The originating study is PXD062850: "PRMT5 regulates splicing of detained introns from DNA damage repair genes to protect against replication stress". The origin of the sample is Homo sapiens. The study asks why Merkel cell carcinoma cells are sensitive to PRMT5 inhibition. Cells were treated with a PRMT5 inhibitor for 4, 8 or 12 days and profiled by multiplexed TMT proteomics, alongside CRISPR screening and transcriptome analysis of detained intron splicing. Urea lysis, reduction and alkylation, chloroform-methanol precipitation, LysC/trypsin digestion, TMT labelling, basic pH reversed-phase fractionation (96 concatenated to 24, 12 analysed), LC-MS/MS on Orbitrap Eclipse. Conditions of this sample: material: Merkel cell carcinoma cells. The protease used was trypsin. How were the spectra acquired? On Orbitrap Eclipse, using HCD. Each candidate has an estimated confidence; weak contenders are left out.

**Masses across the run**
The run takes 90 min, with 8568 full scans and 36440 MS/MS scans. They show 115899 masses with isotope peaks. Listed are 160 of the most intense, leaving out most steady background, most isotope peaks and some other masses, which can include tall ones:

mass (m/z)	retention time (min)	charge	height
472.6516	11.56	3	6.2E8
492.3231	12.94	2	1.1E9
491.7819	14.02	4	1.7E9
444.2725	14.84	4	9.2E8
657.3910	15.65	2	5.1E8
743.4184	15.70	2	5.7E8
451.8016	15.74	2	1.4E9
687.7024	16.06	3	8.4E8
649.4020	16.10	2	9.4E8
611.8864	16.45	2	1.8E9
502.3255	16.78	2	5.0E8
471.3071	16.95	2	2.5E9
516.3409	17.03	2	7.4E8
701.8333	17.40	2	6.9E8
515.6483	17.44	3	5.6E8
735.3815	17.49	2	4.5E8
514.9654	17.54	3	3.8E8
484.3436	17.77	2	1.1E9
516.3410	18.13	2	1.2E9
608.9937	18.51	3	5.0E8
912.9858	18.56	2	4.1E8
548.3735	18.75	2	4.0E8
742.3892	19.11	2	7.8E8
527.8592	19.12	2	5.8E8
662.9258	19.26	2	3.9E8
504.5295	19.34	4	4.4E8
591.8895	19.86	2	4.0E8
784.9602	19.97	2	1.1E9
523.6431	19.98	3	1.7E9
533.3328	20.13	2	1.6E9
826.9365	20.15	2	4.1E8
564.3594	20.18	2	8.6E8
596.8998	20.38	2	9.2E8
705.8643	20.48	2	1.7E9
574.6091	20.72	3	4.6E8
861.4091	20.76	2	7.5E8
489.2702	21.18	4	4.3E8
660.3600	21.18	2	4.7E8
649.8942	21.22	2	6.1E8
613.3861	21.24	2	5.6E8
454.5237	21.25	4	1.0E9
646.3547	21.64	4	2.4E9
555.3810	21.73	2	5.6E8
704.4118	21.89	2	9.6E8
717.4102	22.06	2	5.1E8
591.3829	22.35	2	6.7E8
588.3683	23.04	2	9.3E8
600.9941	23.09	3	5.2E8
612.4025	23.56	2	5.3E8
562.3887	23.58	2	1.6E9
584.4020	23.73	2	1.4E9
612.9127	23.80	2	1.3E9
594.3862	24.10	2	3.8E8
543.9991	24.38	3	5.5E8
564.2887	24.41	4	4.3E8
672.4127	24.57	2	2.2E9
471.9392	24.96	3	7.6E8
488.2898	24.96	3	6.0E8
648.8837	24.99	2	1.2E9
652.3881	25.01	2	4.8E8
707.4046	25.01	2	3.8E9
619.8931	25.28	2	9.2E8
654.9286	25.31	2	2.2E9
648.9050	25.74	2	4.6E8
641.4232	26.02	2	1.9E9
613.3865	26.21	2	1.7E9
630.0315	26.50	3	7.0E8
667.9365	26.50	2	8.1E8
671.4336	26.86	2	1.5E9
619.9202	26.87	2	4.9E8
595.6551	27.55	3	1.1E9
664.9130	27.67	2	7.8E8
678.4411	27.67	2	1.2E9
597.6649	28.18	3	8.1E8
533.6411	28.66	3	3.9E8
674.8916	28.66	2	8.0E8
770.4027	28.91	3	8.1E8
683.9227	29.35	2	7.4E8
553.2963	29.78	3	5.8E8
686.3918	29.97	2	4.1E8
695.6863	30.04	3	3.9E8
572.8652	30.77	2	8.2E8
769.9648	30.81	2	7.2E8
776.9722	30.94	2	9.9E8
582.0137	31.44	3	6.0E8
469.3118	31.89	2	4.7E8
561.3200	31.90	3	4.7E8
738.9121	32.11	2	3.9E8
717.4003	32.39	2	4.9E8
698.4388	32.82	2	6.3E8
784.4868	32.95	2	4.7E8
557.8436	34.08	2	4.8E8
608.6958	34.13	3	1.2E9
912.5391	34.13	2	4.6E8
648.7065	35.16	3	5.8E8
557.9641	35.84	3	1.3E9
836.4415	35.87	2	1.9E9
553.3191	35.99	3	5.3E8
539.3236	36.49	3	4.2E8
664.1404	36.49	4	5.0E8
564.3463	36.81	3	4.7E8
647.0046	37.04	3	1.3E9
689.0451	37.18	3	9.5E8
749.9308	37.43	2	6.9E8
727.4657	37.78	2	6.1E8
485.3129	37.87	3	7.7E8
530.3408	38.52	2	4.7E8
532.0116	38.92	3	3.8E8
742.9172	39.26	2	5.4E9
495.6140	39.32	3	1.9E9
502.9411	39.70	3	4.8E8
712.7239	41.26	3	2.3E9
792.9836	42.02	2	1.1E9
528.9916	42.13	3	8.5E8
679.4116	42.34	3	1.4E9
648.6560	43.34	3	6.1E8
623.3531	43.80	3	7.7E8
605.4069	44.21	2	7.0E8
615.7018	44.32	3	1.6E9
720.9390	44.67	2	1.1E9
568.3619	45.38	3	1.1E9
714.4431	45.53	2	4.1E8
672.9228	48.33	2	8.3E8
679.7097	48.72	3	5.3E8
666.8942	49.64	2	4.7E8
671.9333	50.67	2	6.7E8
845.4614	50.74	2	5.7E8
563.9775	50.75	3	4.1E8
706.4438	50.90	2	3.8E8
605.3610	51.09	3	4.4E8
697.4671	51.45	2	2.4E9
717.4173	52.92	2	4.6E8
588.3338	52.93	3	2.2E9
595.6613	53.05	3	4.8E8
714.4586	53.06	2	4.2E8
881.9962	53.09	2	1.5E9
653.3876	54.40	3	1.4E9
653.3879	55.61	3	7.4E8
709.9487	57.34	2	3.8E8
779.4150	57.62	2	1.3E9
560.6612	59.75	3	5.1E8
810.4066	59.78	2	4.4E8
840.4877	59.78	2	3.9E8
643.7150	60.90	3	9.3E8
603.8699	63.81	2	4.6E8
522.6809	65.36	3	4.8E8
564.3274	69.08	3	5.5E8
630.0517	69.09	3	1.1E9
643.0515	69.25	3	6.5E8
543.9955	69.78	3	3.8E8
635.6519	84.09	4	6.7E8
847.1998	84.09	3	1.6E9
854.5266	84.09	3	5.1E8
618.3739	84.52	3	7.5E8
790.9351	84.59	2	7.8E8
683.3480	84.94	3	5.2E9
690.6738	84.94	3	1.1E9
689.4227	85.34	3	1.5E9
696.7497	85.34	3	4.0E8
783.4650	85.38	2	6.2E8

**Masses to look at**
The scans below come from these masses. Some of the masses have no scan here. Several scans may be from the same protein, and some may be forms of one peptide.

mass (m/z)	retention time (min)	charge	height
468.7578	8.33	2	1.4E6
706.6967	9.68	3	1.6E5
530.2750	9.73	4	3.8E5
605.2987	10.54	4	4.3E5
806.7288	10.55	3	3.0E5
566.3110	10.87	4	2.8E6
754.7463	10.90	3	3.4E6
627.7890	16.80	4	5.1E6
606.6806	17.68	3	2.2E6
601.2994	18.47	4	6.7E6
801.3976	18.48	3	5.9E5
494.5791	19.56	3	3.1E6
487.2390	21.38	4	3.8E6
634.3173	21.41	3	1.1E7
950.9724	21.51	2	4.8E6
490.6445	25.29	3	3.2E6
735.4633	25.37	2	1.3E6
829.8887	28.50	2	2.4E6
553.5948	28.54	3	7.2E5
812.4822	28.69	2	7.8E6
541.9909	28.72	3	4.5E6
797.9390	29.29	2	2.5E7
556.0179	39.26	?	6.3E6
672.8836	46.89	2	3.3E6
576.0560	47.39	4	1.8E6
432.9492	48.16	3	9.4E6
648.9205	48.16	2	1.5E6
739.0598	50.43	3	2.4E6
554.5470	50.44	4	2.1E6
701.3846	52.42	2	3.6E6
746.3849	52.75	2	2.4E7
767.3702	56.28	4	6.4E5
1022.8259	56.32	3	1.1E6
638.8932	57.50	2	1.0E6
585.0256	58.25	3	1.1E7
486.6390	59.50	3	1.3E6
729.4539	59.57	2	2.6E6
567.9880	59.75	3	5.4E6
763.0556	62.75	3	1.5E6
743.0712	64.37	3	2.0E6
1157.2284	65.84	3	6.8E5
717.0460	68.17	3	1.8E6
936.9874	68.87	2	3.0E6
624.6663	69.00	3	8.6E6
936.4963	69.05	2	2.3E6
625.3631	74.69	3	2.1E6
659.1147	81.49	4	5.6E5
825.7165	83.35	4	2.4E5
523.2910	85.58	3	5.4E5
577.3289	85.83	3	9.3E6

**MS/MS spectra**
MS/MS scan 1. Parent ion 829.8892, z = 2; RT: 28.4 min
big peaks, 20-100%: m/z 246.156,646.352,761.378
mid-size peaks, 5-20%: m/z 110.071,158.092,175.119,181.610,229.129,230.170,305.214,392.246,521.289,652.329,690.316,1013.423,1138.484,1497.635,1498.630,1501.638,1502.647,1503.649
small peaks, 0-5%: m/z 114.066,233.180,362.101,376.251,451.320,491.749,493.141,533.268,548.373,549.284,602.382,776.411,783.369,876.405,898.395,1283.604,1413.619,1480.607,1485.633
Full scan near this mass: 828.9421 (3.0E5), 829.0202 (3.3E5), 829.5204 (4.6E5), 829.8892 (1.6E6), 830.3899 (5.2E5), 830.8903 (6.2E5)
Plausible peptides:
1. (tmtpro)-SEMMDDLATDAR (99%)
Protein: FAD-linked sulfhydryl oxidase ALR (GFER, P55789)
Assigned peaks:
- y1-NH3, 158.09
- y1, 175.12
- y2-NH3, 229.13
- y2, 246.16
- tag ion, 305.21
- int. MDD, 362.10
- b1, 392.25
- int. MMDD, 493.14
- b2, 521.29
- y5, 533.27
- y6, 646.35
- b3, 652.33
- y7, 761.38
- b4, 783.37
- y8, 876.41
- b5, 898.40
- b6, 1013.42
- y10, 1138.48
- b10, 1413.62

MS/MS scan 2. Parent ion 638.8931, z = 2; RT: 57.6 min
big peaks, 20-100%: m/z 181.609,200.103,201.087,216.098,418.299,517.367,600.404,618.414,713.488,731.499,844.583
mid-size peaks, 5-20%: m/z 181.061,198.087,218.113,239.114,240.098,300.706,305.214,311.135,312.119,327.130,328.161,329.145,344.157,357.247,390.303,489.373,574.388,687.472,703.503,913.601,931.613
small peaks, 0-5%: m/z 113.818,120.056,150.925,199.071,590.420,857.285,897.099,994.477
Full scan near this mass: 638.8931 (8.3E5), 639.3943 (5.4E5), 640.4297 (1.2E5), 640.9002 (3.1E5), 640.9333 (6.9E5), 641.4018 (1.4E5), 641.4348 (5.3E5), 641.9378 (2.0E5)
Plausible peptides:
1. (tmtpro)-LVTLISQQA (99%)
Protein: B-cell receptor-associated protein 31 (BCAP31, P51572)
Assigned peaks:
- int. SQ-H2O, 198.09
- y2-H2O, 200.10
- y2-NH3, 201.09
- int. SQ, 216.10
- y2, 218.11
- tag ion, 305.21
- y3-H2O, 328.16
- y3-NH3, 329.15
- int. SQQ, 344.16
- a1, 390.30
- b1, 418.30
- a2, 489.37
- b2, 517.37
- a3, 590.42
- b3-H2O, 600.40
- b3, 618.41
- a4, 703.50
- b4-H2O, 713.49
- b4, 731.50
- b5, 844.58
- b6-H2O, 913.60
- b6, 931.61

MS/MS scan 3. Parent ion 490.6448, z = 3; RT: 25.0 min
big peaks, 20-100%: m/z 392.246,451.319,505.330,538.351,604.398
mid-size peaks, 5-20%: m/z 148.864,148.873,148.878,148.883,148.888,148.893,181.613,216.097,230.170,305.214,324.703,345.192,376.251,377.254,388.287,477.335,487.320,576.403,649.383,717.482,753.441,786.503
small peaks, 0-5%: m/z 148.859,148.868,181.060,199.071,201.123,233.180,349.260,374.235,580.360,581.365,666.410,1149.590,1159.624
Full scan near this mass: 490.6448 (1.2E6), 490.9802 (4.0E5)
Plausible peptides:
1. (tmtpro)-SLVLSQSK(tmtpro) (99%)
Protein: Semaphorin-4C (SEMA4C, Q9C0C4)
Assigned peaks:
- int. LS, 201.12
- int. SQ, 216.10
- tag ion, 305.21
- y3-H2O^2, 324.70
- b1, 392.25
- y1, 451.32
- a2, 477.34
- b2-H2O, 487.32
- b2, 505.33
- y2, 538.35
- a3, 576.40
- b3, 604.40
- y3-NH3, 649.38
- y3, 666.41
- b4, 717.48
- y4, 753.44
- b5-H2O, 786.50

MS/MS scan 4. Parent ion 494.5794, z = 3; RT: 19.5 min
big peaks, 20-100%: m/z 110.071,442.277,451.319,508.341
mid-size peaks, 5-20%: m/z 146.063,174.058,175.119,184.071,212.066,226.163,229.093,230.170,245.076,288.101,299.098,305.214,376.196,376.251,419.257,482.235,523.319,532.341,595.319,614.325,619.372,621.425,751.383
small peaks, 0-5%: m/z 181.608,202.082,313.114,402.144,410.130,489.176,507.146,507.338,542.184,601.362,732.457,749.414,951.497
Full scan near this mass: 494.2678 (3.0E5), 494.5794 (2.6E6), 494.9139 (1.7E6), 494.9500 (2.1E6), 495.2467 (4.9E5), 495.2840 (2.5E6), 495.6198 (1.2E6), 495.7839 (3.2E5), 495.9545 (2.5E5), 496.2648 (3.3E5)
Plausible peptides:
1. (ac)-MNNSGADEIGK(tmtpro) (99%)
Protein: DAZ-associated protein 1 (DAZAP1, Q96EP5)
Assigned peaks:
- a1, 146.06
- b1, 174.06
- int. NS-H2O, 184.07
- int. NS, 202.08
- y1^2, 226.16
- int. NN, 229.09
- int. DE, 245.08
- b2, 288.10
- tag ion, 305.21
- b3, 402.14
- y1, 451.32
- b4, 489.18
- y2, 508.34
- y3, 621.43
- y4-H2O, 732.46

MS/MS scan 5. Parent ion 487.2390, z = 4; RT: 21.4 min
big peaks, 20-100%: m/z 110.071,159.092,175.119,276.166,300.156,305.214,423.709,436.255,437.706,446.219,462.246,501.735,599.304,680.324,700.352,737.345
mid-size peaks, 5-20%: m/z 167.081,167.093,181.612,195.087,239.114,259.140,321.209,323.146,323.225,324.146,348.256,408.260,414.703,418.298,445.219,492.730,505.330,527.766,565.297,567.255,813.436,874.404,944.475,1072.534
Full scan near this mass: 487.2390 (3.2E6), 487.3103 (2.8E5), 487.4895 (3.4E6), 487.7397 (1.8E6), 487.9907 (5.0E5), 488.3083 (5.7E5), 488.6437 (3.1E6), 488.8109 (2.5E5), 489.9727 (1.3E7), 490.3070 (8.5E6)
Plausible peptides:
1. (tmtpro)-MEDGHQMLTHWTR (99%)
Protein: Transformation/transcription domain-associated protein (TRRAP, Q9Y4A5)
Assigned peaks:
- immonium H, 110.07
- immonium W, 159.09
- int. GH-CO, 167.09
- y1, 175.12
- int. GH, 195.09
- int. TH, 239.11
- y2-NH3, 259.14
- y2, 276.17
- y4^2, 300.16
- tag ion, 305.21
- int. GHQ, 323.15
- int. HW, 324.15
- a1, 408.26
- b1, 436.26
- b5^2, 437.71
- y3-NH3, 445.22
- y3, 462.25
- b6-H2O^2, 492.73
- b6^2, 501.74
- y8-H2O^2, 527.77
- b2, 565.30
- b7^2, 567.26
- y4, 599.30
- b3, 680.32
- y5, 700.35
- b4, 737.35
- y6, 813.44
- b5, 874.40
- y7, 944.48
- y8, 1072.53

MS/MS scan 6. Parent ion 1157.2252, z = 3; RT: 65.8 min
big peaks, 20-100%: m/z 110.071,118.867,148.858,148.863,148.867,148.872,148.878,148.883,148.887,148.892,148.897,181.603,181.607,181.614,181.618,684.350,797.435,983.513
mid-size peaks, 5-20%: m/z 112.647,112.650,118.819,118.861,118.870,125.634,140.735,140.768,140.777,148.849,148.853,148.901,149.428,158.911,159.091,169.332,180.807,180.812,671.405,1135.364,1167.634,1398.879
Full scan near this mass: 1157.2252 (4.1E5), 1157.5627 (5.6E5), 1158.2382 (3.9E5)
Plausible peptides:
1. (tmtpro)-DYTIWLAHSTDPEDYEDGC(cam)ILGYK(tmtpro) (60%)
Protein: Sortilin (SORT1, Q99523), if the peptide is right
Assigned peaks:
- immonium H, 110.07
- immonium W, 159.09
- y3, 671.41
- b3, 684.35
- b4, 797.44
- b5, 983.51
- b7, 1167.63

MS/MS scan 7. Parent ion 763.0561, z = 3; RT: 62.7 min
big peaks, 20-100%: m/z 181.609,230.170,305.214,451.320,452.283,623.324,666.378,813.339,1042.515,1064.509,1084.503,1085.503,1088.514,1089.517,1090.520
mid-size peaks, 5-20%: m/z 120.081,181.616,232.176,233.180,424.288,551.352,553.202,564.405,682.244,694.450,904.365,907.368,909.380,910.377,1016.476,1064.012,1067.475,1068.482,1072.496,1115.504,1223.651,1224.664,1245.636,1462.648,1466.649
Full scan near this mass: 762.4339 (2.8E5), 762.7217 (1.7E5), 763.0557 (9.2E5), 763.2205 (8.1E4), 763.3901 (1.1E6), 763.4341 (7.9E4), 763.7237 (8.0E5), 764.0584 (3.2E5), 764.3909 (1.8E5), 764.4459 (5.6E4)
Plausible peptides:
1. (tmtpro)-FVDFNDPNFGDELK(tmtpro) and a sodium ion in place of a proton (+21.982 Da), position not fixed by the fragments (40%)
Protein: Transformation/transcription domain-associated protein (TRRAP, Q9Y4A5), if the peptide is right
Assigned peaks:
- immonium F, 120.08
- tag ion, 305.21
- a1, 424.29
- y1, 451.32
- b1, 452.28
- b2, 551.35
- int. PNFGD(na), 553.20
- y2, 564.41
- y8^2, 623.32
- b3, 666.38
- int. PNFGD(na)E, 682.24
- b6, 1042.52
- y8, 1245.64

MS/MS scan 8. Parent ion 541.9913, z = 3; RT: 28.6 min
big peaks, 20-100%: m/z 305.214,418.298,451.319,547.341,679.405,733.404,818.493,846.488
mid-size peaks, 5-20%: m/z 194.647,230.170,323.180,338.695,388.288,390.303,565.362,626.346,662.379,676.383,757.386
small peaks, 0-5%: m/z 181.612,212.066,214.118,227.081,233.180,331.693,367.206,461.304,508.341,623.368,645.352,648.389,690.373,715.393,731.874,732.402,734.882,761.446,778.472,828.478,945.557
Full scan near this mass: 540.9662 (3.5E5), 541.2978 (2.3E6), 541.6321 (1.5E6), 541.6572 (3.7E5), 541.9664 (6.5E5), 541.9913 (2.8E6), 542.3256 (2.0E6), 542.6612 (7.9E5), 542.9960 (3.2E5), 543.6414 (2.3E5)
Plausible peptides:
1. (tmtpro)-LEEGLVNNK(tmtpro) (99%)
Protein: WD repeat-containing protein 36 (WDR36, Q8NI36)
Assigned peaks:
- int. VN, 214.12
- tag ion, 305.21
- y3-NH3^2, 331.69
- a1, 390.30
- b1, 418.30
- y1, 451.32
- b2, 547.34
- y2, 565.36
- a3, 648.39
- y3-NH3, 662.38
- b3, 676.38
- y3, 679.41
- b4-H2O, 715.39
- b4, 733.40
- y4-NH3, 761.45
- y4, 778.47
- a5, 818.49
- b5-H2O, 828.48
- b5, 846.49
- b6, 945.56

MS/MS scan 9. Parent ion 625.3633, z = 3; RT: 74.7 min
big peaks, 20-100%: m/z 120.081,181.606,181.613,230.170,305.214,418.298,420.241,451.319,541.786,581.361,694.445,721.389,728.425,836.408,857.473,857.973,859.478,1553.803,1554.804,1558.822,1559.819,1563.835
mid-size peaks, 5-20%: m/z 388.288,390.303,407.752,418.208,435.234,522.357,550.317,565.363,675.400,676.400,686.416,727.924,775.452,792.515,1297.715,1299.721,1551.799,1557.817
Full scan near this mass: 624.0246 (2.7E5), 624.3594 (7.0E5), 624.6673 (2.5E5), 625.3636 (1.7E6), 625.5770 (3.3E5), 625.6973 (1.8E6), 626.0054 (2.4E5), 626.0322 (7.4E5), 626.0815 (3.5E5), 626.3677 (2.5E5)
Plausible peptides:
1. (tmtpro)-DLLEVADVLEK(tmtpro) with a sodium ion in place of a proton (+21.982 Da); the site is not settled (40%)
Protein: GrpE protein homolog 1, mitochondrial (GRPEL1, Q9HAV7), if the peptide is right
Assigned peaks:
- tag ion, 305.21
- b1, 420.24
- y1, 451.32
- y7^2, 550.32
- y10^2, 727.92
- y10^2 isotope, 728.43
- b4, 775.45
- y4, 792.52

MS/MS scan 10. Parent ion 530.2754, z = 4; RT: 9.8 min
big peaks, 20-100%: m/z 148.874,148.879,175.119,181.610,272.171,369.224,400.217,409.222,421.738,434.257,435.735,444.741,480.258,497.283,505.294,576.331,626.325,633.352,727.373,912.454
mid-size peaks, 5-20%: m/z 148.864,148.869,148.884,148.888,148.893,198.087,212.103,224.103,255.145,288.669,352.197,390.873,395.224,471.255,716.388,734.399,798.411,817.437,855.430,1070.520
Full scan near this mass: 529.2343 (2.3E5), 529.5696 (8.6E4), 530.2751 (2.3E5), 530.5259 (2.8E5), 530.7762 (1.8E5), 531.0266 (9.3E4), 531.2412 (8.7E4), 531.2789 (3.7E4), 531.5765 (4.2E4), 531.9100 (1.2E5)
Plausible peptides:
1. (tmtpro)-EAAGTTAAAGTGGATEQPPR (99%)
Protein: U4/U6.U5 tri-snRNP-associated protein 1 (SART1, O43290)
Assigned peaks:
- y1, 175.12
- y2-NH3, 255.15
- y2, 272.17
- y3-NH3, 352.20
- y3, 369.22
- b1, 434.26
- y4-NH3, 480.26
- y4, 497.28
- b2, 505.29
- b3, 576.33
- y5, 626.33
- b4, 633.35
- b5-H2O, 716.39
- y6, 727.37
- b5, 734.40
- y7, 798.41
- b6-H2O, 817.44
- y8, 855.43
- y9, 912.45
- y11, 1070.52

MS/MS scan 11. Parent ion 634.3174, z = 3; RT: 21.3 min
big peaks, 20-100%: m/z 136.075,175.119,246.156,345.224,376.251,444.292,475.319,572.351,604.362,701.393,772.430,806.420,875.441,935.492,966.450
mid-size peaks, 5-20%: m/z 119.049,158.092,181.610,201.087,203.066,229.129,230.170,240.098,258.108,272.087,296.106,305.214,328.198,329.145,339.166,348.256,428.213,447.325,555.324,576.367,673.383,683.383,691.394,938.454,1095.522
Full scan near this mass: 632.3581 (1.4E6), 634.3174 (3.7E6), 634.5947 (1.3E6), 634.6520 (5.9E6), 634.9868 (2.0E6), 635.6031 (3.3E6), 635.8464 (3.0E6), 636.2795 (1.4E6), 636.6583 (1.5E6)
Plausible peptides:
1. (tmtpro)-AVESDC(cam)YAEQVVAR (99%)
Protein: Semaphorin-4C (SEMA4C, Q9C0C4)
Assigned peaks:
- immonium Y, 136.08
- y1-NH3, 158.09
- y1, 175.12
- int. AE, 201.09
- int. SD, 203.07
- y2-NH3, 229.13
- int. EQ-H2O, 240.10
- y2, 246.16
- int. EQ, 258.11
- tag ion, 305.21
- y3-NH3, 328.20
- int. AEQ, 329.15
- y3, 345.22
- a1, 348.26
- b1, 376.25
- int. AEQV, 428.21
- y4, 444.29
- a2, 447.33
- b2, 475.32
- y5-NH3, 555.32
- y5, 572.35
- a3, 576.37
- b3, 604.36
- b4-H2O, 673.38
- y6-H2O, 683.38
- b4, 691.39
- y6, 701.39
- y7, 772.43
- b5, 806.42
- y8, 935.49
- a6, 938.45
- b6, 966.45
- y9, 1095.52

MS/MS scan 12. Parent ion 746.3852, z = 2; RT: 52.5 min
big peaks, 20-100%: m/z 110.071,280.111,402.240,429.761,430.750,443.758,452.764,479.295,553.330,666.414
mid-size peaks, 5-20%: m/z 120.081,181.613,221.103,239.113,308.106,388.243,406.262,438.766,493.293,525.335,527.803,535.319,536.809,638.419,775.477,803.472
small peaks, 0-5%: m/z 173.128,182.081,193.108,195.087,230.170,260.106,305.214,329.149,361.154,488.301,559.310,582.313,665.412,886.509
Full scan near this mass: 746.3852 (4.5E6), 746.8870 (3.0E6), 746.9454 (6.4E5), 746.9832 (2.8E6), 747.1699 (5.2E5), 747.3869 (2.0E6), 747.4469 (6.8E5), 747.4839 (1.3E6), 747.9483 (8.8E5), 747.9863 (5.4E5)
Plausible peptides:
1. (tmtpro)-TFLHTVC(cam)FY (99%)
Protein: RNA polymerase II subunit A C-terminal domain phosphatase SSU72 (SSU72, Q9NP77)
Assigned peaks:
- immonium H, 110.07
- immonium F, 120.08
- y1, 182.08
- int. HT-H2O, 221.10
- int. HT, 239.11
- int. VC(cam), 260.11
- int. C(cam)F-CO, 280.11
- tag ion, 305.21
- int. C(cam)F, 308.11
- y2, 329.15
- int. TVC(cam), 361.15
- b4^2, 402.24
- b1, 406.26
- b5-H2O^2, 443.76
- b5^2, 452.76
- b6-H2O^2, 493.29
- a2, 525.34
- b2-H2O, 535.32
- b2, 553.33
- b7^2, 582.31
- a3, 638.42
- b3, 666.41
- a4, 775.48
- b4, 803.47
- b5-H2O, 886.51

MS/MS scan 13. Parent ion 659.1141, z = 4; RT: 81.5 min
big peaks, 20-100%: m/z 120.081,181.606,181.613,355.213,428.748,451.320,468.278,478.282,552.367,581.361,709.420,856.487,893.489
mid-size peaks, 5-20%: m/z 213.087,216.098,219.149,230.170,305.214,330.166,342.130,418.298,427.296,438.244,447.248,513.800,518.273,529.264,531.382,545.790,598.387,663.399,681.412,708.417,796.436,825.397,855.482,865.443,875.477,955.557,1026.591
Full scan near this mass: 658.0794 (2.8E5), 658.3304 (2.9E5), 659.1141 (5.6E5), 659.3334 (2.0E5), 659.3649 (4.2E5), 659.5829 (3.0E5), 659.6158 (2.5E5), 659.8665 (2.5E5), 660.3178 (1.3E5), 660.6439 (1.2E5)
Plausible peptides:
1. (tmtpro)-YLQFVAALTDVNTPDETK(tmtpro) (99%)
Protein: Transformation/transcription domain-associated protein (TRRAP, Q9Y4A5)
Assigned peaks:
- immonium F, 120.08
- int. PD, 213.09
- int. NT, 216.10
- tag ion, 305.21
- int. LTD, 330.17
- int. PDE, 342.13
- y5-H2O^2, 438.24
- y5^2, 447.25
- y1, 451.32
- b1, 468.28
- y7-H2O^2, 545.79
- y2, 552.37
- b2, 581.36
- y3-H2O, 663.40
- y3, 681.41
- b3, 709.42
- y4, 796.44
- b4, 856.49
- y5-H2O, 875.48
- y5, 893.49
- b5, 955.56
- b6, 1026.59

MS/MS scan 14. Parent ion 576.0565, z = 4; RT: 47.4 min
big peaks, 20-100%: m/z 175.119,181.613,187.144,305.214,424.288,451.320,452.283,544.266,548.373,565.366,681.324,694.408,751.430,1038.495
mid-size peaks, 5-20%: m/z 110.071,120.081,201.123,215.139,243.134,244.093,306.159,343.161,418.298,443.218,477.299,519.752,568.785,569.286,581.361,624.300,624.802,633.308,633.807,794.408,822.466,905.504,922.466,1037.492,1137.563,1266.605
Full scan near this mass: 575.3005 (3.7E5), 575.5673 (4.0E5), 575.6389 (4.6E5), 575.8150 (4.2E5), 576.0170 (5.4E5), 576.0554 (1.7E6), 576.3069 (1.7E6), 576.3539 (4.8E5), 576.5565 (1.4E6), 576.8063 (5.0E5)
Plausible peptides:
1. (tmtpro)-FLEGATIEVDQIHTHMR (99%)
Protein: Transformation/transcription domain-associated protein (TRRAP, Q9Y4A5)
Assigned peaks:
- immonium H, 110.07
- immonium F, 120.08
- y1, 175.12
- int. TI-CO, 187.14
- int. TI, 215.14
- int. LE, 243.13
- int. DQ, 244.09
- tag ion, 305.21
- y2, 306.16
- int. VDQ, 343.16
- a1, 424.29
- y3, 443.22
- b1, 452.28
- y4, 544.27
- b2, 565.37
- y9^2, 568.79
- y9^2 isotope, 569.29
- y10-H2O^2, 624.30
- y10-H2O^2 isotope, 624.80
- y10^2, 633.31
- y10^2 isotope, 633.81
- y5, 681.32
- b3, 694.41
- b4, 751.43
- y6, 794.41
- b5, 822.47
- b6-H2O, 905.50
- y7, 922.47
- y8, 1037.49
- y8 isotope, 1038.50

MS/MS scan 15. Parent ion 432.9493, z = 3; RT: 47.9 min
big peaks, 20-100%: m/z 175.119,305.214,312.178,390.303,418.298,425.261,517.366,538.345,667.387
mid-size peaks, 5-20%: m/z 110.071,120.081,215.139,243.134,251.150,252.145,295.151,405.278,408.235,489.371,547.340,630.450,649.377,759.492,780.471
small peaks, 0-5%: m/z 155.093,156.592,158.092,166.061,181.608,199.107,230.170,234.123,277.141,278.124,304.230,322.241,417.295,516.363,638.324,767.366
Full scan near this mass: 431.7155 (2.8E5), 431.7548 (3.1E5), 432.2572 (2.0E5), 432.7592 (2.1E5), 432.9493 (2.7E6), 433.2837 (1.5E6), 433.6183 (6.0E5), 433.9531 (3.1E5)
Plausible peptides:
1. (tmtpro)-LVLEIIHR (99%)
Protein: Transformation/transcription domain-associated protein (TRRAP, Q9Y4A5)
Assigned peaks:
- immonium H, 110.07
- y2^2, 156.59
- y1-NH3, 158.09
- y1, 175.12
- int. LE-CO, 215.14
- int. LE, 243.13
- int. IH, 251.15
- y2-NH3, 295.15
- tag ion, 305.21
- y2, 312.18
- a1, 390.30
- y3-NH3, 408.24
- b1, 418.30
- y3, 425.26
- a2, 489.37
- b2, 517.37
- y4, 538.35
- b3, 630.45
- y5-H2O, 649.38
- y5, 667.39
- b4, 759.49
- y6, 780.47

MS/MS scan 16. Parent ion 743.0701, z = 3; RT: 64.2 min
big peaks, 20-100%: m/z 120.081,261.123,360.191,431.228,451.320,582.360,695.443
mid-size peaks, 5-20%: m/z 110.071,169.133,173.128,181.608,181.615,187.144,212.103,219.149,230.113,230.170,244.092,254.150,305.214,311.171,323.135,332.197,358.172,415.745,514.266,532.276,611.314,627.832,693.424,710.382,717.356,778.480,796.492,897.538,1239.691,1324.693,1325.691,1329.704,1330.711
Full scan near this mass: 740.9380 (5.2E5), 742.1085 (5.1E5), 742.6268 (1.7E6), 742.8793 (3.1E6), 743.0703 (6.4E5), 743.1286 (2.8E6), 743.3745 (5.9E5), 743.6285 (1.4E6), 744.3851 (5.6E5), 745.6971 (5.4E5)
Plausible peptides:
1. (ac)-AFVATQGATVVDQTTLMK(tmtpro) (99%)
Protein: Transformation/transcription domain-associated protein (TRRAP, Q9Y4A5)
Assigned peaks:
- immonium F, 120.08
- int. TQ-H2O, 212.10
- int. TQ, 230.11
- int. DQ, 244.09
- b2, 261.12
- tag ion, 305.21
- a3, 332.20
- int. ATQG, 358.17
- b3, 360.19
- b4, 431.23
- y1, 451.32
- b5-H2O, 514.27
- b5, 532.28
- y2, 582.36
- y3, 695.44
- b7, 717.36
- y4-H2O, 778.48
- y4, 796.49
- y5, 897.54
- y8, 1239.69

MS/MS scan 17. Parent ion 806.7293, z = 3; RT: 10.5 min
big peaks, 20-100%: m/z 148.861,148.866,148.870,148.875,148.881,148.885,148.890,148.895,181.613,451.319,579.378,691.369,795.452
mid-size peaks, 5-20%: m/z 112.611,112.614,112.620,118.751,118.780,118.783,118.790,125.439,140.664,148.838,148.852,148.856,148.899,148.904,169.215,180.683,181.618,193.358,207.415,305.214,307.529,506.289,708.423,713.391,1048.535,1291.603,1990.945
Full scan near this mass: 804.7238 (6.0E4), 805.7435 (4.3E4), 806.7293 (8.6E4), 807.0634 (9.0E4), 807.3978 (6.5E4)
Plausible peptides:
1. (tmtpro)-NSGQNLEEDM(ox)GQSEQK(tmtpro) (90%)
Protein: GrpE protein homolog 1, mitochondrial (GRPEL1, Q9HAV7)
Assigned peaks:
- tag ion, 305.21
- y1, 451.32
- b2, 506.29
- y2, 579.38
- b4, 691.37
- y3, 708.42
- y4, 795.45
- b9, 1291.60

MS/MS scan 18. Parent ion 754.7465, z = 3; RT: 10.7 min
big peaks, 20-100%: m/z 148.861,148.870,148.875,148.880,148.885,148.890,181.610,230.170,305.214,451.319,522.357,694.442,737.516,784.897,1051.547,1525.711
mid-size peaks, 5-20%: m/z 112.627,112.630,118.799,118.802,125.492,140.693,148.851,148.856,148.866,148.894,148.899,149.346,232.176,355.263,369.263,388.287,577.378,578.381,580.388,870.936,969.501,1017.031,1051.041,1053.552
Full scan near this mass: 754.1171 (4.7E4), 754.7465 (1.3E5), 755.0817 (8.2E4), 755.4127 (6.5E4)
Plausible peptides:
1. (tmtpro)-K(tmtpro)PENSEC(cam)DATAK(tmtpro) (90%)
Protein: Sortilin (SORT1, Q99523)
Assigned peaks:
- tag ion, 305.21
- b1^2, 369.26
- y1, 451.32
- y2, 522.36
- y4, 694.44
- b1, 737.52
- b8^2, 784.90
- b10^2, 870.94
- y6, 969.50
- y11, 1525.71

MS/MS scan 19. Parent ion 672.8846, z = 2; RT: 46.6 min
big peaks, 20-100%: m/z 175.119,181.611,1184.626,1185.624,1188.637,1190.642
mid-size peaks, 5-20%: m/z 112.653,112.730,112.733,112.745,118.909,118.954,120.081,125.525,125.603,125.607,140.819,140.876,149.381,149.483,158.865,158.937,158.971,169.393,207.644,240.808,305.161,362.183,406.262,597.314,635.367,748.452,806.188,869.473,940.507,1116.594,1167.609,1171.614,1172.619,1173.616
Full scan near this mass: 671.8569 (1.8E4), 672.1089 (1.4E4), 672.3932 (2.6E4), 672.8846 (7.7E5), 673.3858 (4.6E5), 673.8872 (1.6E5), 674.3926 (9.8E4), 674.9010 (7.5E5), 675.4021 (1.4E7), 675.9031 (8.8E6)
Plausible peptides:
1. (tmtpro)-TASALFAGFR (90%)
Protein: WD repeat-containing protein 36 (WDR36, Q8NI36)
Assigned peaks:
- immonium F, 120.08
- y1, 175.12
- y2-NH3, 305.16
- y3-NH3, 362.18
- b1, 406.26
- y5, 597.31
- b4, 635.37
- b5, 748.45

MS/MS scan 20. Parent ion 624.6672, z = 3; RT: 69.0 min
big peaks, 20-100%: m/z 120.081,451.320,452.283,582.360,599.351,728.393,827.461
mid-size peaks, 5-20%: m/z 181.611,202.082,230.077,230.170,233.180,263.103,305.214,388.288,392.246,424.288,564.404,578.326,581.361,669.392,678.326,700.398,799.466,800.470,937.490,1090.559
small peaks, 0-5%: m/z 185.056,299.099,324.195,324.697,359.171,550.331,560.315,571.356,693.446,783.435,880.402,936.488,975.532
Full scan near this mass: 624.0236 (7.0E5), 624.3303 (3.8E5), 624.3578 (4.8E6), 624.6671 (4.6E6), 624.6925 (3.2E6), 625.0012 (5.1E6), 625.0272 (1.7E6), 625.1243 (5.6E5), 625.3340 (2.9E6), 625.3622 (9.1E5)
Plausible peptides:
1. (tmtpro)-FFEVFDNSMK(tmtpro) (99%)
Protein: Transformation/transcription domain-associated protein (TRRAP, Q9Y4A5)
Assigned peaks:
- immonium F, 120.08
- int. NS, 202.08
- int. DN, 230.08
- int. FD, 263.10
- tag ion, 305.21
- a1, 424.29
- y1, 451.32
- b1, 452.28
- a2, 571.36
- y2, 582.36
- b2, 599.35
- y3, 669.39
- a3, 700.40
- b3, 728.39
- y4, 783.44
- a4, 799.47
- b4, 827.46

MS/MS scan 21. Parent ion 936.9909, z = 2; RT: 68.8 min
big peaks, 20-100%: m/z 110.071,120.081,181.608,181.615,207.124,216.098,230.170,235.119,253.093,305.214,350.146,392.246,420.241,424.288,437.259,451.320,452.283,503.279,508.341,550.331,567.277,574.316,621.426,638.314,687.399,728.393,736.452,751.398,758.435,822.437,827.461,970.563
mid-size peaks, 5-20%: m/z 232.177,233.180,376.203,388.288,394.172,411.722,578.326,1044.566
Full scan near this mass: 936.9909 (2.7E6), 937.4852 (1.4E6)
Plausible peptides:
1. (tmtpro)-FFEVFDN(deam)SMK(tmtpro) (40%)
Protein: Transformation/transcription domain-associated protein (TRRAP, Q9Y4A5), if the peptide is right
Assigned peaks:
- immonium F, 120.08
- tag ion, 305.21
- a1, 424.29
- y1, 451.32
- b1, 452.28
- b3, 728.39
- b4, 827.46

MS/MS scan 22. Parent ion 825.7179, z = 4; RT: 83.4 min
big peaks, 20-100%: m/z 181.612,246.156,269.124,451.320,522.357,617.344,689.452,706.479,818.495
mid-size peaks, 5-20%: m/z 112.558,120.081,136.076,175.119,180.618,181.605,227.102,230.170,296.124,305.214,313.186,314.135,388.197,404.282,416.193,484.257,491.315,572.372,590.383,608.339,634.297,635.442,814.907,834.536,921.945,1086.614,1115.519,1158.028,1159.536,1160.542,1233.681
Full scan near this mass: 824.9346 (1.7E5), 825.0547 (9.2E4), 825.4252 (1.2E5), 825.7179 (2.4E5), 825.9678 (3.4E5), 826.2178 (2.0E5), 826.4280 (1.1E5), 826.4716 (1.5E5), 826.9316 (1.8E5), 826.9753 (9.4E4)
Plausible peptides:
1. (tmtpro)-VSVVEPGNFIAATSLYSPESIQAIAK(tmtpro) (90%)
Protein: D-beta-hydroxybutyrate dehydrogenase, mitochondrial (BDH1, Q02338)
Assigned peaks:
- immonium F, 120.08
- immonium Y, 136.08
- int. EP, 227.10
- int. PGN, 269.12
- int. SPE-H2O, 296.12
- tag ion, 305.21
- int. IQA, 313.19
- int. SPE, 314.14
- b1, 404.28
- int. PGNF, 416.19
- y1, 451.32
- b2, 491.32
- y2, 522.36
- b3-H2O, 572.37
- b3, 590.38
- y3, 635.44
- b4, 689.45
- y4, 706.48
- b5, 818.50
- y5, 834.54
- b8, 1086.61
- b9, 1233.68

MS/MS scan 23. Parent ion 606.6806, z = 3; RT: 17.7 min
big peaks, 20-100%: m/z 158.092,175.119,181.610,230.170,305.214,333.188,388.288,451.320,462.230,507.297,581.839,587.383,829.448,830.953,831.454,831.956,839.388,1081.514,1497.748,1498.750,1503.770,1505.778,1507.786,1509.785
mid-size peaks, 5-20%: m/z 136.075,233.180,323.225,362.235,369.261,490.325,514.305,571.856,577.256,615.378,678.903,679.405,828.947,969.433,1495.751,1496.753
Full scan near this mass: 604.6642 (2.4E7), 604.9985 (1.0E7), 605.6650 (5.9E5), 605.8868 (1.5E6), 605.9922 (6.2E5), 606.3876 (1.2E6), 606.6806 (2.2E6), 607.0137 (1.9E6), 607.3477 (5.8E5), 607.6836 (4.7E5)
Plausible peptides:
1. (tmtpro)-K(tmtpro)IEYVDETGR (99%)
Protein: U4/U6.U5 tri-snRNP-associated protein 1 (SART1, O43290)
Assigned peaks:
- immonium Y, 136.08
- y1-NH3, 158.09
- y1, 175.12
- tag ion, 305.21
- y3, 333.19
- b1^2, 369.26
- y4, 462.23
- b3^2, 490.33
- b4^2, 571.86
- y5, 577.26
- b6^2, 678.90
- b6^2 isotope, 679.41
- y7, 839.39
- y9, 1081.51

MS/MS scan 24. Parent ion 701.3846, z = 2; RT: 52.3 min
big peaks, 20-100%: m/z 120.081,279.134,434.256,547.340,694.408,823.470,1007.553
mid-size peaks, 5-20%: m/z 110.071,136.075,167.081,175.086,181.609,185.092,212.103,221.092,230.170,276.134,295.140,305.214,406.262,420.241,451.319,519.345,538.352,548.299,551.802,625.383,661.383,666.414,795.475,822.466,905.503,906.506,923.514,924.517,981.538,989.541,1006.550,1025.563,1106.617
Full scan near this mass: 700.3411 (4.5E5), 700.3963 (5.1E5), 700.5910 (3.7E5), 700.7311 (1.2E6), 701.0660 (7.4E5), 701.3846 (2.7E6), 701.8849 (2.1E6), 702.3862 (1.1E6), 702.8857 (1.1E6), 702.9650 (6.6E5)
Plausible peptides:
1. (tmtpro)-EIFQTTVPY (99%)
Protein: Transformation/transcription domain-associated protein (TRRAP, Q9Y4A5)
Assigned peaks:
- immonium F, 120.08
- immonium Y, 136.08
- int. FQ, 276.13
- y2, 279.13
- tag ion, 305.21
- a1, 406.26
- b1, 434.26
- a2, 519.35
- b2, 547.34
- a3, 666.41
- b3, 694.41
- b4, 822.47
- b5-H2O, 905.50
- b5, 923.51
- b6-H2O, 1006.55

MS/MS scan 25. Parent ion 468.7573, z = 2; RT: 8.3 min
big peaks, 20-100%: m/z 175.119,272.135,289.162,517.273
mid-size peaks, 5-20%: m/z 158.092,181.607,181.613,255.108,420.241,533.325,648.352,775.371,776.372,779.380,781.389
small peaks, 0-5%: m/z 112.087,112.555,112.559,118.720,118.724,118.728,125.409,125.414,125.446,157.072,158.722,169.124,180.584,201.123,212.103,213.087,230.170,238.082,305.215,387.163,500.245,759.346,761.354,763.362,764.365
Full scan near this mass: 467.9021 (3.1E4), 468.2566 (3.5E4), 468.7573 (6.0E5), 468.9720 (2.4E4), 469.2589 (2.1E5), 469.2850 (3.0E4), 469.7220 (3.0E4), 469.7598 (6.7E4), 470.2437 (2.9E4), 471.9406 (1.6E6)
Plausible peptides: not identified

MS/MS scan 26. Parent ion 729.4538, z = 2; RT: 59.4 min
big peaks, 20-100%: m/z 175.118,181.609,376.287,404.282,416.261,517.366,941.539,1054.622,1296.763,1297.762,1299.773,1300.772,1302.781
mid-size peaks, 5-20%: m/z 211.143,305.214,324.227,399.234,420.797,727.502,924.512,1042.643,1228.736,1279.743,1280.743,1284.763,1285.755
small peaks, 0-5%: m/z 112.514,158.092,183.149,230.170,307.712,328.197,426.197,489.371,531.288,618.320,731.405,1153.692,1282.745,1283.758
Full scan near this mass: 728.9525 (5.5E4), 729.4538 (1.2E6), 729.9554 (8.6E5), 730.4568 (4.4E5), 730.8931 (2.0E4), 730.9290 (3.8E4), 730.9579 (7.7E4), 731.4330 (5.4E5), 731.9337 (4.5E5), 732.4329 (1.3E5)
Plausible peptides:
1. (tmtpro)-VIPLISDAGLR (99%)
Protein: LETM1 domain-containing protein 1 (LETMD1, Q6P1Q0)
Assigned peaks:
- y1-NH3, 158.09
- y1, 175.12
- int. IP-CO, 183.15
- int. IP, 211.14
- tag ion, 305.21
- int. IPL, 324.23
- y3-NH3, 328.20
- a1, 376.29
- y4-NH3, 399.23
- b1, 404.28
- y4, 416.26
- a2, 489.37
- b2, 517.37
- y5, 531.29
- y6, 618.32
- b4, 727.50
- y7, 731.41
- y9-NH3, 924.51
- y9, 941.54
- b7, 1042.64
- y10, 1054.62

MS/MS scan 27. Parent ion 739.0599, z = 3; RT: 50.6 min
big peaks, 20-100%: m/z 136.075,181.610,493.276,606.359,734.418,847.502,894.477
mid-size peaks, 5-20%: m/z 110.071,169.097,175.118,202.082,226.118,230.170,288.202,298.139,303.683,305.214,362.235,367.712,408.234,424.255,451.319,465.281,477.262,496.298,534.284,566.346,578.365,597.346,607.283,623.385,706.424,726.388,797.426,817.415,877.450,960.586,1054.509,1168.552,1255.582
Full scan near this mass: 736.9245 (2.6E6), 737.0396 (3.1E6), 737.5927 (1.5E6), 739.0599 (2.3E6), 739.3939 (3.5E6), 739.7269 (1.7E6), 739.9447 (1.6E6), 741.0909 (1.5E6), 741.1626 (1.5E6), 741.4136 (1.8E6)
Plausible peptides:
1. (tmtpro)-GMLQLLSNC(cam)PAETAHLR (99%)
Protein: Transformation/transcription domain-associated protein (TRRAP, Q9Y4A5)
Assigned peaks:
- immonium H, 110.07
- int. PA, 169.10
- y1, 175.12
- int. SN, 202.08
- y2, 288.20
- int. PAE, 298.14
- tag ion, 305.21
- b1, 362.24
- y3-NH3, 408.23
- a2, 465.28
- b2, 493.28
- y4, 496.30
- a3, 578.37
- y5, 597.35
- b3, 606.36
- int. PAETAH, 607.28
- a4, 706.42
- y6, 726.39
- b4, 734.42
- y7, 797.43
- b5, 847.50
- y8-NH3, 877.45
- y8, 894.48
- b6, 960.59
- y9, 1054.51
- y10, 1168.55
- y11, 1255.58

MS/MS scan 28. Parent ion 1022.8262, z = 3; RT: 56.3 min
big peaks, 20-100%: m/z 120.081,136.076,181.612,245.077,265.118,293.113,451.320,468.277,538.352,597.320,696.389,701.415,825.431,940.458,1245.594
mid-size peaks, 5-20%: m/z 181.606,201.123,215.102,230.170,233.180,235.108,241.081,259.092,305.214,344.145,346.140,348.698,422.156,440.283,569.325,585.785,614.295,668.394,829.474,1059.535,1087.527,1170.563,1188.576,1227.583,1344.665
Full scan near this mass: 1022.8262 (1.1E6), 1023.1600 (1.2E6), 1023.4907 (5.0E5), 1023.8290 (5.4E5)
Plausible peptides:
1. (tmtpro)-YEVEDFTGVYEEVDEEQYSK(tmtpro) (99%)
Protein: DNA polymerase alpha catalytic subunit (POLA1, P09884)
Assigned peaks:
- immonium F, 120.08
- immonium Y, 136.08
- int. VD, 215.10
- int. EE-H2O, 241.08
- int. ED, 245.08
- int. EE, 259.09
- int. YE-CO, 265.12
- int. YE, 293.11
- tag ion, 305.21
- int. VED, 344.15
- int. YEE, 422.16
- a1, 440.28
- y1, 451.32
- b1, 468.28
- y2, 538.35
- a2, 569.33
- b2, 597.32
- a3, 668.39
- b3, 696.39
- y3, 701.42
- b4, 825.43
- y4, 829.47
- b5, 940.46
- a6, 1059.54
- b6, 1087.53
- b7-H2O, 1170.56
- b7, 1188.58
- b8-H2O, 1227.58
- b8, 1245.59
- b9, 1344.67

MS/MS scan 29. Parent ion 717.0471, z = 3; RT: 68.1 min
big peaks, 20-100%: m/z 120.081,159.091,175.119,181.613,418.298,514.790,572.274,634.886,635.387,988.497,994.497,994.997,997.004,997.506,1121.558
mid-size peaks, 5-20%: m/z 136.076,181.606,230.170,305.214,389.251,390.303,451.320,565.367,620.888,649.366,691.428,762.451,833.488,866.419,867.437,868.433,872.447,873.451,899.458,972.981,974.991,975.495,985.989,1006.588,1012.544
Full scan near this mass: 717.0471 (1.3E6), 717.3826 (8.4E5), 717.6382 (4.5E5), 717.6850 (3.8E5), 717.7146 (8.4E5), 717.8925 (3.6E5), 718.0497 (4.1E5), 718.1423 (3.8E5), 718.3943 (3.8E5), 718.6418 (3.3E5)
Plausible peptides:
1. (tmtpro)-LFVGGLDWSTTQETLR + a sodium ion in place of a proton (+21.982 Da) (site open) (40%)
Protein: DAZ-associated protein 1 (DAZAP1, Q96EP5), if the peptide is right
Assigned peaks:
- immonium F, 120.08
- immonium W, 159.09
- y1, 175.12
- tag ion, 305.21
- y3, 389.25
- a1, 390.30
- b1, 418.30
- b2, 565.37
- y15^2, 866.42
- y9, 1121.56

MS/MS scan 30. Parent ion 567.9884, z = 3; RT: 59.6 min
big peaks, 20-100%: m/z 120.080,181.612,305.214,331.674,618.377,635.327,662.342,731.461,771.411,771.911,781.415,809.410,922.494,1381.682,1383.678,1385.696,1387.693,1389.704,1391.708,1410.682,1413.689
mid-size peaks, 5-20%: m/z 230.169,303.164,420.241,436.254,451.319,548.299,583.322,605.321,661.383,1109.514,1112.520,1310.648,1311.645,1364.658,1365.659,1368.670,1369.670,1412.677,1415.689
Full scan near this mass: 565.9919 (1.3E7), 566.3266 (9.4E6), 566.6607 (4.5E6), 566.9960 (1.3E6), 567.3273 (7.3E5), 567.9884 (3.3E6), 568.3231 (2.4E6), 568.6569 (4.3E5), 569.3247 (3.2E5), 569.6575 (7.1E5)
Plausible peptides: not identified

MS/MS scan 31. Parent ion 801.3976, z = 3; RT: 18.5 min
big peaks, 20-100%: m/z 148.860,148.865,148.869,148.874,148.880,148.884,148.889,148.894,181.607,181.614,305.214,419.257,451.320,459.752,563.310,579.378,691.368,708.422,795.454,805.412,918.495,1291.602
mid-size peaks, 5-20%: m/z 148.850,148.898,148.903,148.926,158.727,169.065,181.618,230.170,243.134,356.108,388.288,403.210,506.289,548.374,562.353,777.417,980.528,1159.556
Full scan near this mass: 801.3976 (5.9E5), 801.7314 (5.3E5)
Compared with scan 17, this peptide measures about 16.00 Da lighter. Shared peaks include that scan's b2, b4, b9, y1, y2, y3 and y4.
Plausible peptides:
1. (tmtpro)-NSGQNLEEDMGQSEQK(tmtpro) (99%)
Protein: GrpE protein homolog 1, mitochondrial (GRPEL1, Q9HAV7)
Assigned peaks:
- int. LE, 243.13
- tag ion, 305.21
- b1, 419.26
- y1, 451.32
- b2, 506.29
- y2-NH3, 562.35
- b3, 563.31
- y2, 579.38
- b4, 691.37
- y3, 708.42
- a5, 777.42
- y4, 795.45
- b5, 805.41
- b6, 918.50
- y6, 980.53
- b8-NH3, 1159.56
- b9, 1291.60

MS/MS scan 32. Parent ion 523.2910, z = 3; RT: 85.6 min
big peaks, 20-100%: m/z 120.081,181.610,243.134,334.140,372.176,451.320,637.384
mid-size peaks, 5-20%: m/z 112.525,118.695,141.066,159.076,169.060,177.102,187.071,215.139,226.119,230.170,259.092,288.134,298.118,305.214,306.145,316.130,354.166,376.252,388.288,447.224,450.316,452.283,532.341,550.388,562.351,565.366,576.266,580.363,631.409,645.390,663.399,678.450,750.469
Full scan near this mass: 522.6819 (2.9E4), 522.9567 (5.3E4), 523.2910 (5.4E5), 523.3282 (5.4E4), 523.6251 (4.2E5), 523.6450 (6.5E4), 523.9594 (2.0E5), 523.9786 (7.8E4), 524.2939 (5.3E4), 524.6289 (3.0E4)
Plausible peptides:
1. (ac)-SGFLEELLGEK(tmtpro) (99%)
Protein: Nucleoredoxin (NXN, Q6DKJ4)
Assigned peaks:
- immonium F, 120.08
- a2, 159.08
- b2-H2O, 169.06
- b2, 187.07
- int. LE-CO, 215.14
- int. LE, 243.13
- int. EE, 259.09
- tag ion, 305.21
- a3, 306.15
- b3-H2O, 316.13
- b3, 334.14
- int. LEE-H2O, 354.17
- int. LEE, 372.18
- b4, 447.22
- y1, 451.32
- y2-H2O, 562.35
- b5, 576.27
- y2, 580.36
- y3, 637.38
- y4, 750.47

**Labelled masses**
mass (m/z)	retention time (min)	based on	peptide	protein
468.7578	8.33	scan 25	unknown	-
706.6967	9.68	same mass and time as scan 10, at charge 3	(tmtpro)-EAAGTTAAAGTGGATEQPPR	SART1
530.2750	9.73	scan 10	(tmtpro)-EAAGTTAAAGTGGATEQPPR	SART1
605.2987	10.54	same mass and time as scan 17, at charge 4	(tmtpro)-NSGQNLEEDM(ox)GQSEQK(tmtpro)	GRPEL1
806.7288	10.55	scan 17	(tmtpro)-NSGQNLEEDM(ox)GQSEQK(tmtpro)	GRPEL1
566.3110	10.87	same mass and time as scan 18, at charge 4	(tmtpro)-K(tmtpro)PENSEC(cam)DATAK(tmtpro)	SORT1
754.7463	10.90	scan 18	(tmtpro)-K(tmtpro)PENSEC(cam)DATAK(tmtpro)	SORT1
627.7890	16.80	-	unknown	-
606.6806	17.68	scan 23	(tmtpro)-K(tmtpro)IEYVDETGR	SART1
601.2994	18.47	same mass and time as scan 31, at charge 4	(tmtpro)-NSGQNLEEDMGQSEQK(tmtpro)	GRPEL1
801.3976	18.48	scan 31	(tmtpro)-NSGQNLEEDMGQSEQK(tmtpro)	GRPEL1
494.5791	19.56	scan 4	(ac)-MNNSGADEIGK(tmtpro)	DAZAP1
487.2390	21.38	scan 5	(tmtpro)-MEDGHQMLTHWTR	TRRAP
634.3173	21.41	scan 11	(tmtpro)-AVESDC(cam)YAEQVVAR	SEMA4C
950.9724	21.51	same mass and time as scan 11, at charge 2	(tmtpro)-AVESDC(cam)YAEQVVAR	SEMA4C
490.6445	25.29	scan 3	(tmtpro)-SLVLSQSK(tmtpro)	SEMA4C
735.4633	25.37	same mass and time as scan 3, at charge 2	(tmtpro)-SLVLSQSK(tmtpro)	SEMA4C
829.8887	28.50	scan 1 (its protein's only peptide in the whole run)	(tmtpro)-SEMMDDLATDAR	GFER (rests on one peptide)
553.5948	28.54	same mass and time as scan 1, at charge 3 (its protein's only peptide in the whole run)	(tmtpro)-SEMMDDLATDAR	GFER (rests on one peptide)
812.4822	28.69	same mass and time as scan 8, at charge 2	(tmtpro)-LEEGLVNNK(tmtpro)	WDR36
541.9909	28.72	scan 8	(tmtpro)-LEEGLVNNK(tmtpro)	WDR36
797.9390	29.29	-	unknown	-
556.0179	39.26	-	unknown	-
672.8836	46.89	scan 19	(tmtpro)-TASALFAGFR	WDR36
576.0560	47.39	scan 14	(tmtpro)-FLEGATIEVDQIHTHMR	TRRAP
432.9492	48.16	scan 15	(tmtpro)-LVLEIIHR	TRRAP
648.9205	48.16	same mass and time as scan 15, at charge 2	(tmtpro)-LVLEIIHR	TRRAP
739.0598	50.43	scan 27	(tmtpro)-GMLQLLSNC(cam)PAETAHLR	TRRAP
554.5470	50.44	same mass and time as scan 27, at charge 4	(tmtpro)-GMLQLLSNC(cam)PAETAHLR	TRRAP
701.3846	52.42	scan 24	(tmtpro)-EIFQTTVPY	TRRAP
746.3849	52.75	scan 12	(tmtpro)-TFLHTVC(cam)FY	SSU72
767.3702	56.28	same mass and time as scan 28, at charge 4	(tmtpro)-YEVEDFTGVYEEVDEEQYSK(tmtpro)	POLA1
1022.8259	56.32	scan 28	(tmtpro)-YEVEDFTGVYEEVDEEQYSK(tmtpro)	POLA1
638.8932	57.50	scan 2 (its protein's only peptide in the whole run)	(tmtpro)-LVTLISQQA	BCAP31 (rests on one peptide)
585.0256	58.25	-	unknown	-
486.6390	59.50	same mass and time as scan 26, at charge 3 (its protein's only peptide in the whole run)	(tmtpro)-VIPLISDAGLR	LETMD1 (rests on one peptide)
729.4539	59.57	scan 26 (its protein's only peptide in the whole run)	(tmtpro)-VIPLISDAGLR	LETMD1 (rests on one peptide)
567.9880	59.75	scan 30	unknown	-
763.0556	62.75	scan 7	(tmtpro)-FVDFNDPNFGDELK(tmtpro) + a sodium ion in place of a proton (+21.982 Da) (site open) (only a guess)	TRRAP, if the peptide is right
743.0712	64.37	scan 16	(ac)-AFVATQGATVVDQTTLMK(tmtpro)	TRRAP
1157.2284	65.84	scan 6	(tmtpro)-DYTIWLAHSTDPEDYEDGC(cam)ILGYK(tmtpro) (uncertain)	SORT1, if the peptide is right
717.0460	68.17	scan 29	(tmtpro)-LFVGGLDWSTTQETLR + a sodium ion in place of a proton (+21.982 Da) (site open) (only a guess)	DAZAP1, if the peptide is right
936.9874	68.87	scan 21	(tmtpro)-FFEVFDN(deam)SMK(tmtpro) (only a guess)	TRRAP, if the peptide is right
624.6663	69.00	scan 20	(tmtpro)-FFEVFDNSMK(tmtpro)	TRRAP
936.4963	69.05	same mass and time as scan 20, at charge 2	(tmtpro)-FFEVFDNSMK(tmtpro)	TRRAP
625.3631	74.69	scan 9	(tmtpro)-DLLEVADVLEK(tmtpro) with a sodium ion in place of a proton (+21.982 Da) (unlocalised) (only a guess)	GRPEL1, if the peptide is right
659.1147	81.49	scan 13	(tmtpro)-YLQFVAALTDVNTPDETK(tmtpro)	TRRAP
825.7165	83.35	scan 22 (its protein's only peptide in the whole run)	(tmtpro)-VSVVEPGNFIAATSLYSPESIQAIAK(tmtpro)	BDH1 (rests on one peptide)
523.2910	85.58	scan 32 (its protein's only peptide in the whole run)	(ac)-SGFLEELLGEK(tmtpro)	NXN (rests on one peptide)
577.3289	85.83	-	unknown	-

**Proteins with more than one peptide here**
- Scans 3 and 11: 2 peptides of Semaphorin-4C (SEMA4C, Q9C0C4). These scans cover residues 243-256 and 474-481 of its 833 residues.
- Scans 5, 13, 14, 15, 16, 20, 24 and 27: 8 peptides of Transformation/transcription domain-associated protein (TRRAP, Q9Y4A5). These scans cover residues 2-19, 21-38, 92-99, 312-328, 649-657, 1412-1428, 1935-1947 and 2458-2467 of its 3859 residues. Scans 7 and 21 may belong here too.
- Scans 8 and 19: 2 peptides of WD repeat-containing protein 36 (WDR36, Q8NI36). These scans cover residues 9-18 and 775-783 of its 895 residues.
- Scans 10 and 23: 2 peptides of U4/U6.U5 tri-snRNP-associated protein 1 (SART1, O43290). These scans cover residues 12-31 and 709-718 of its 800 residues.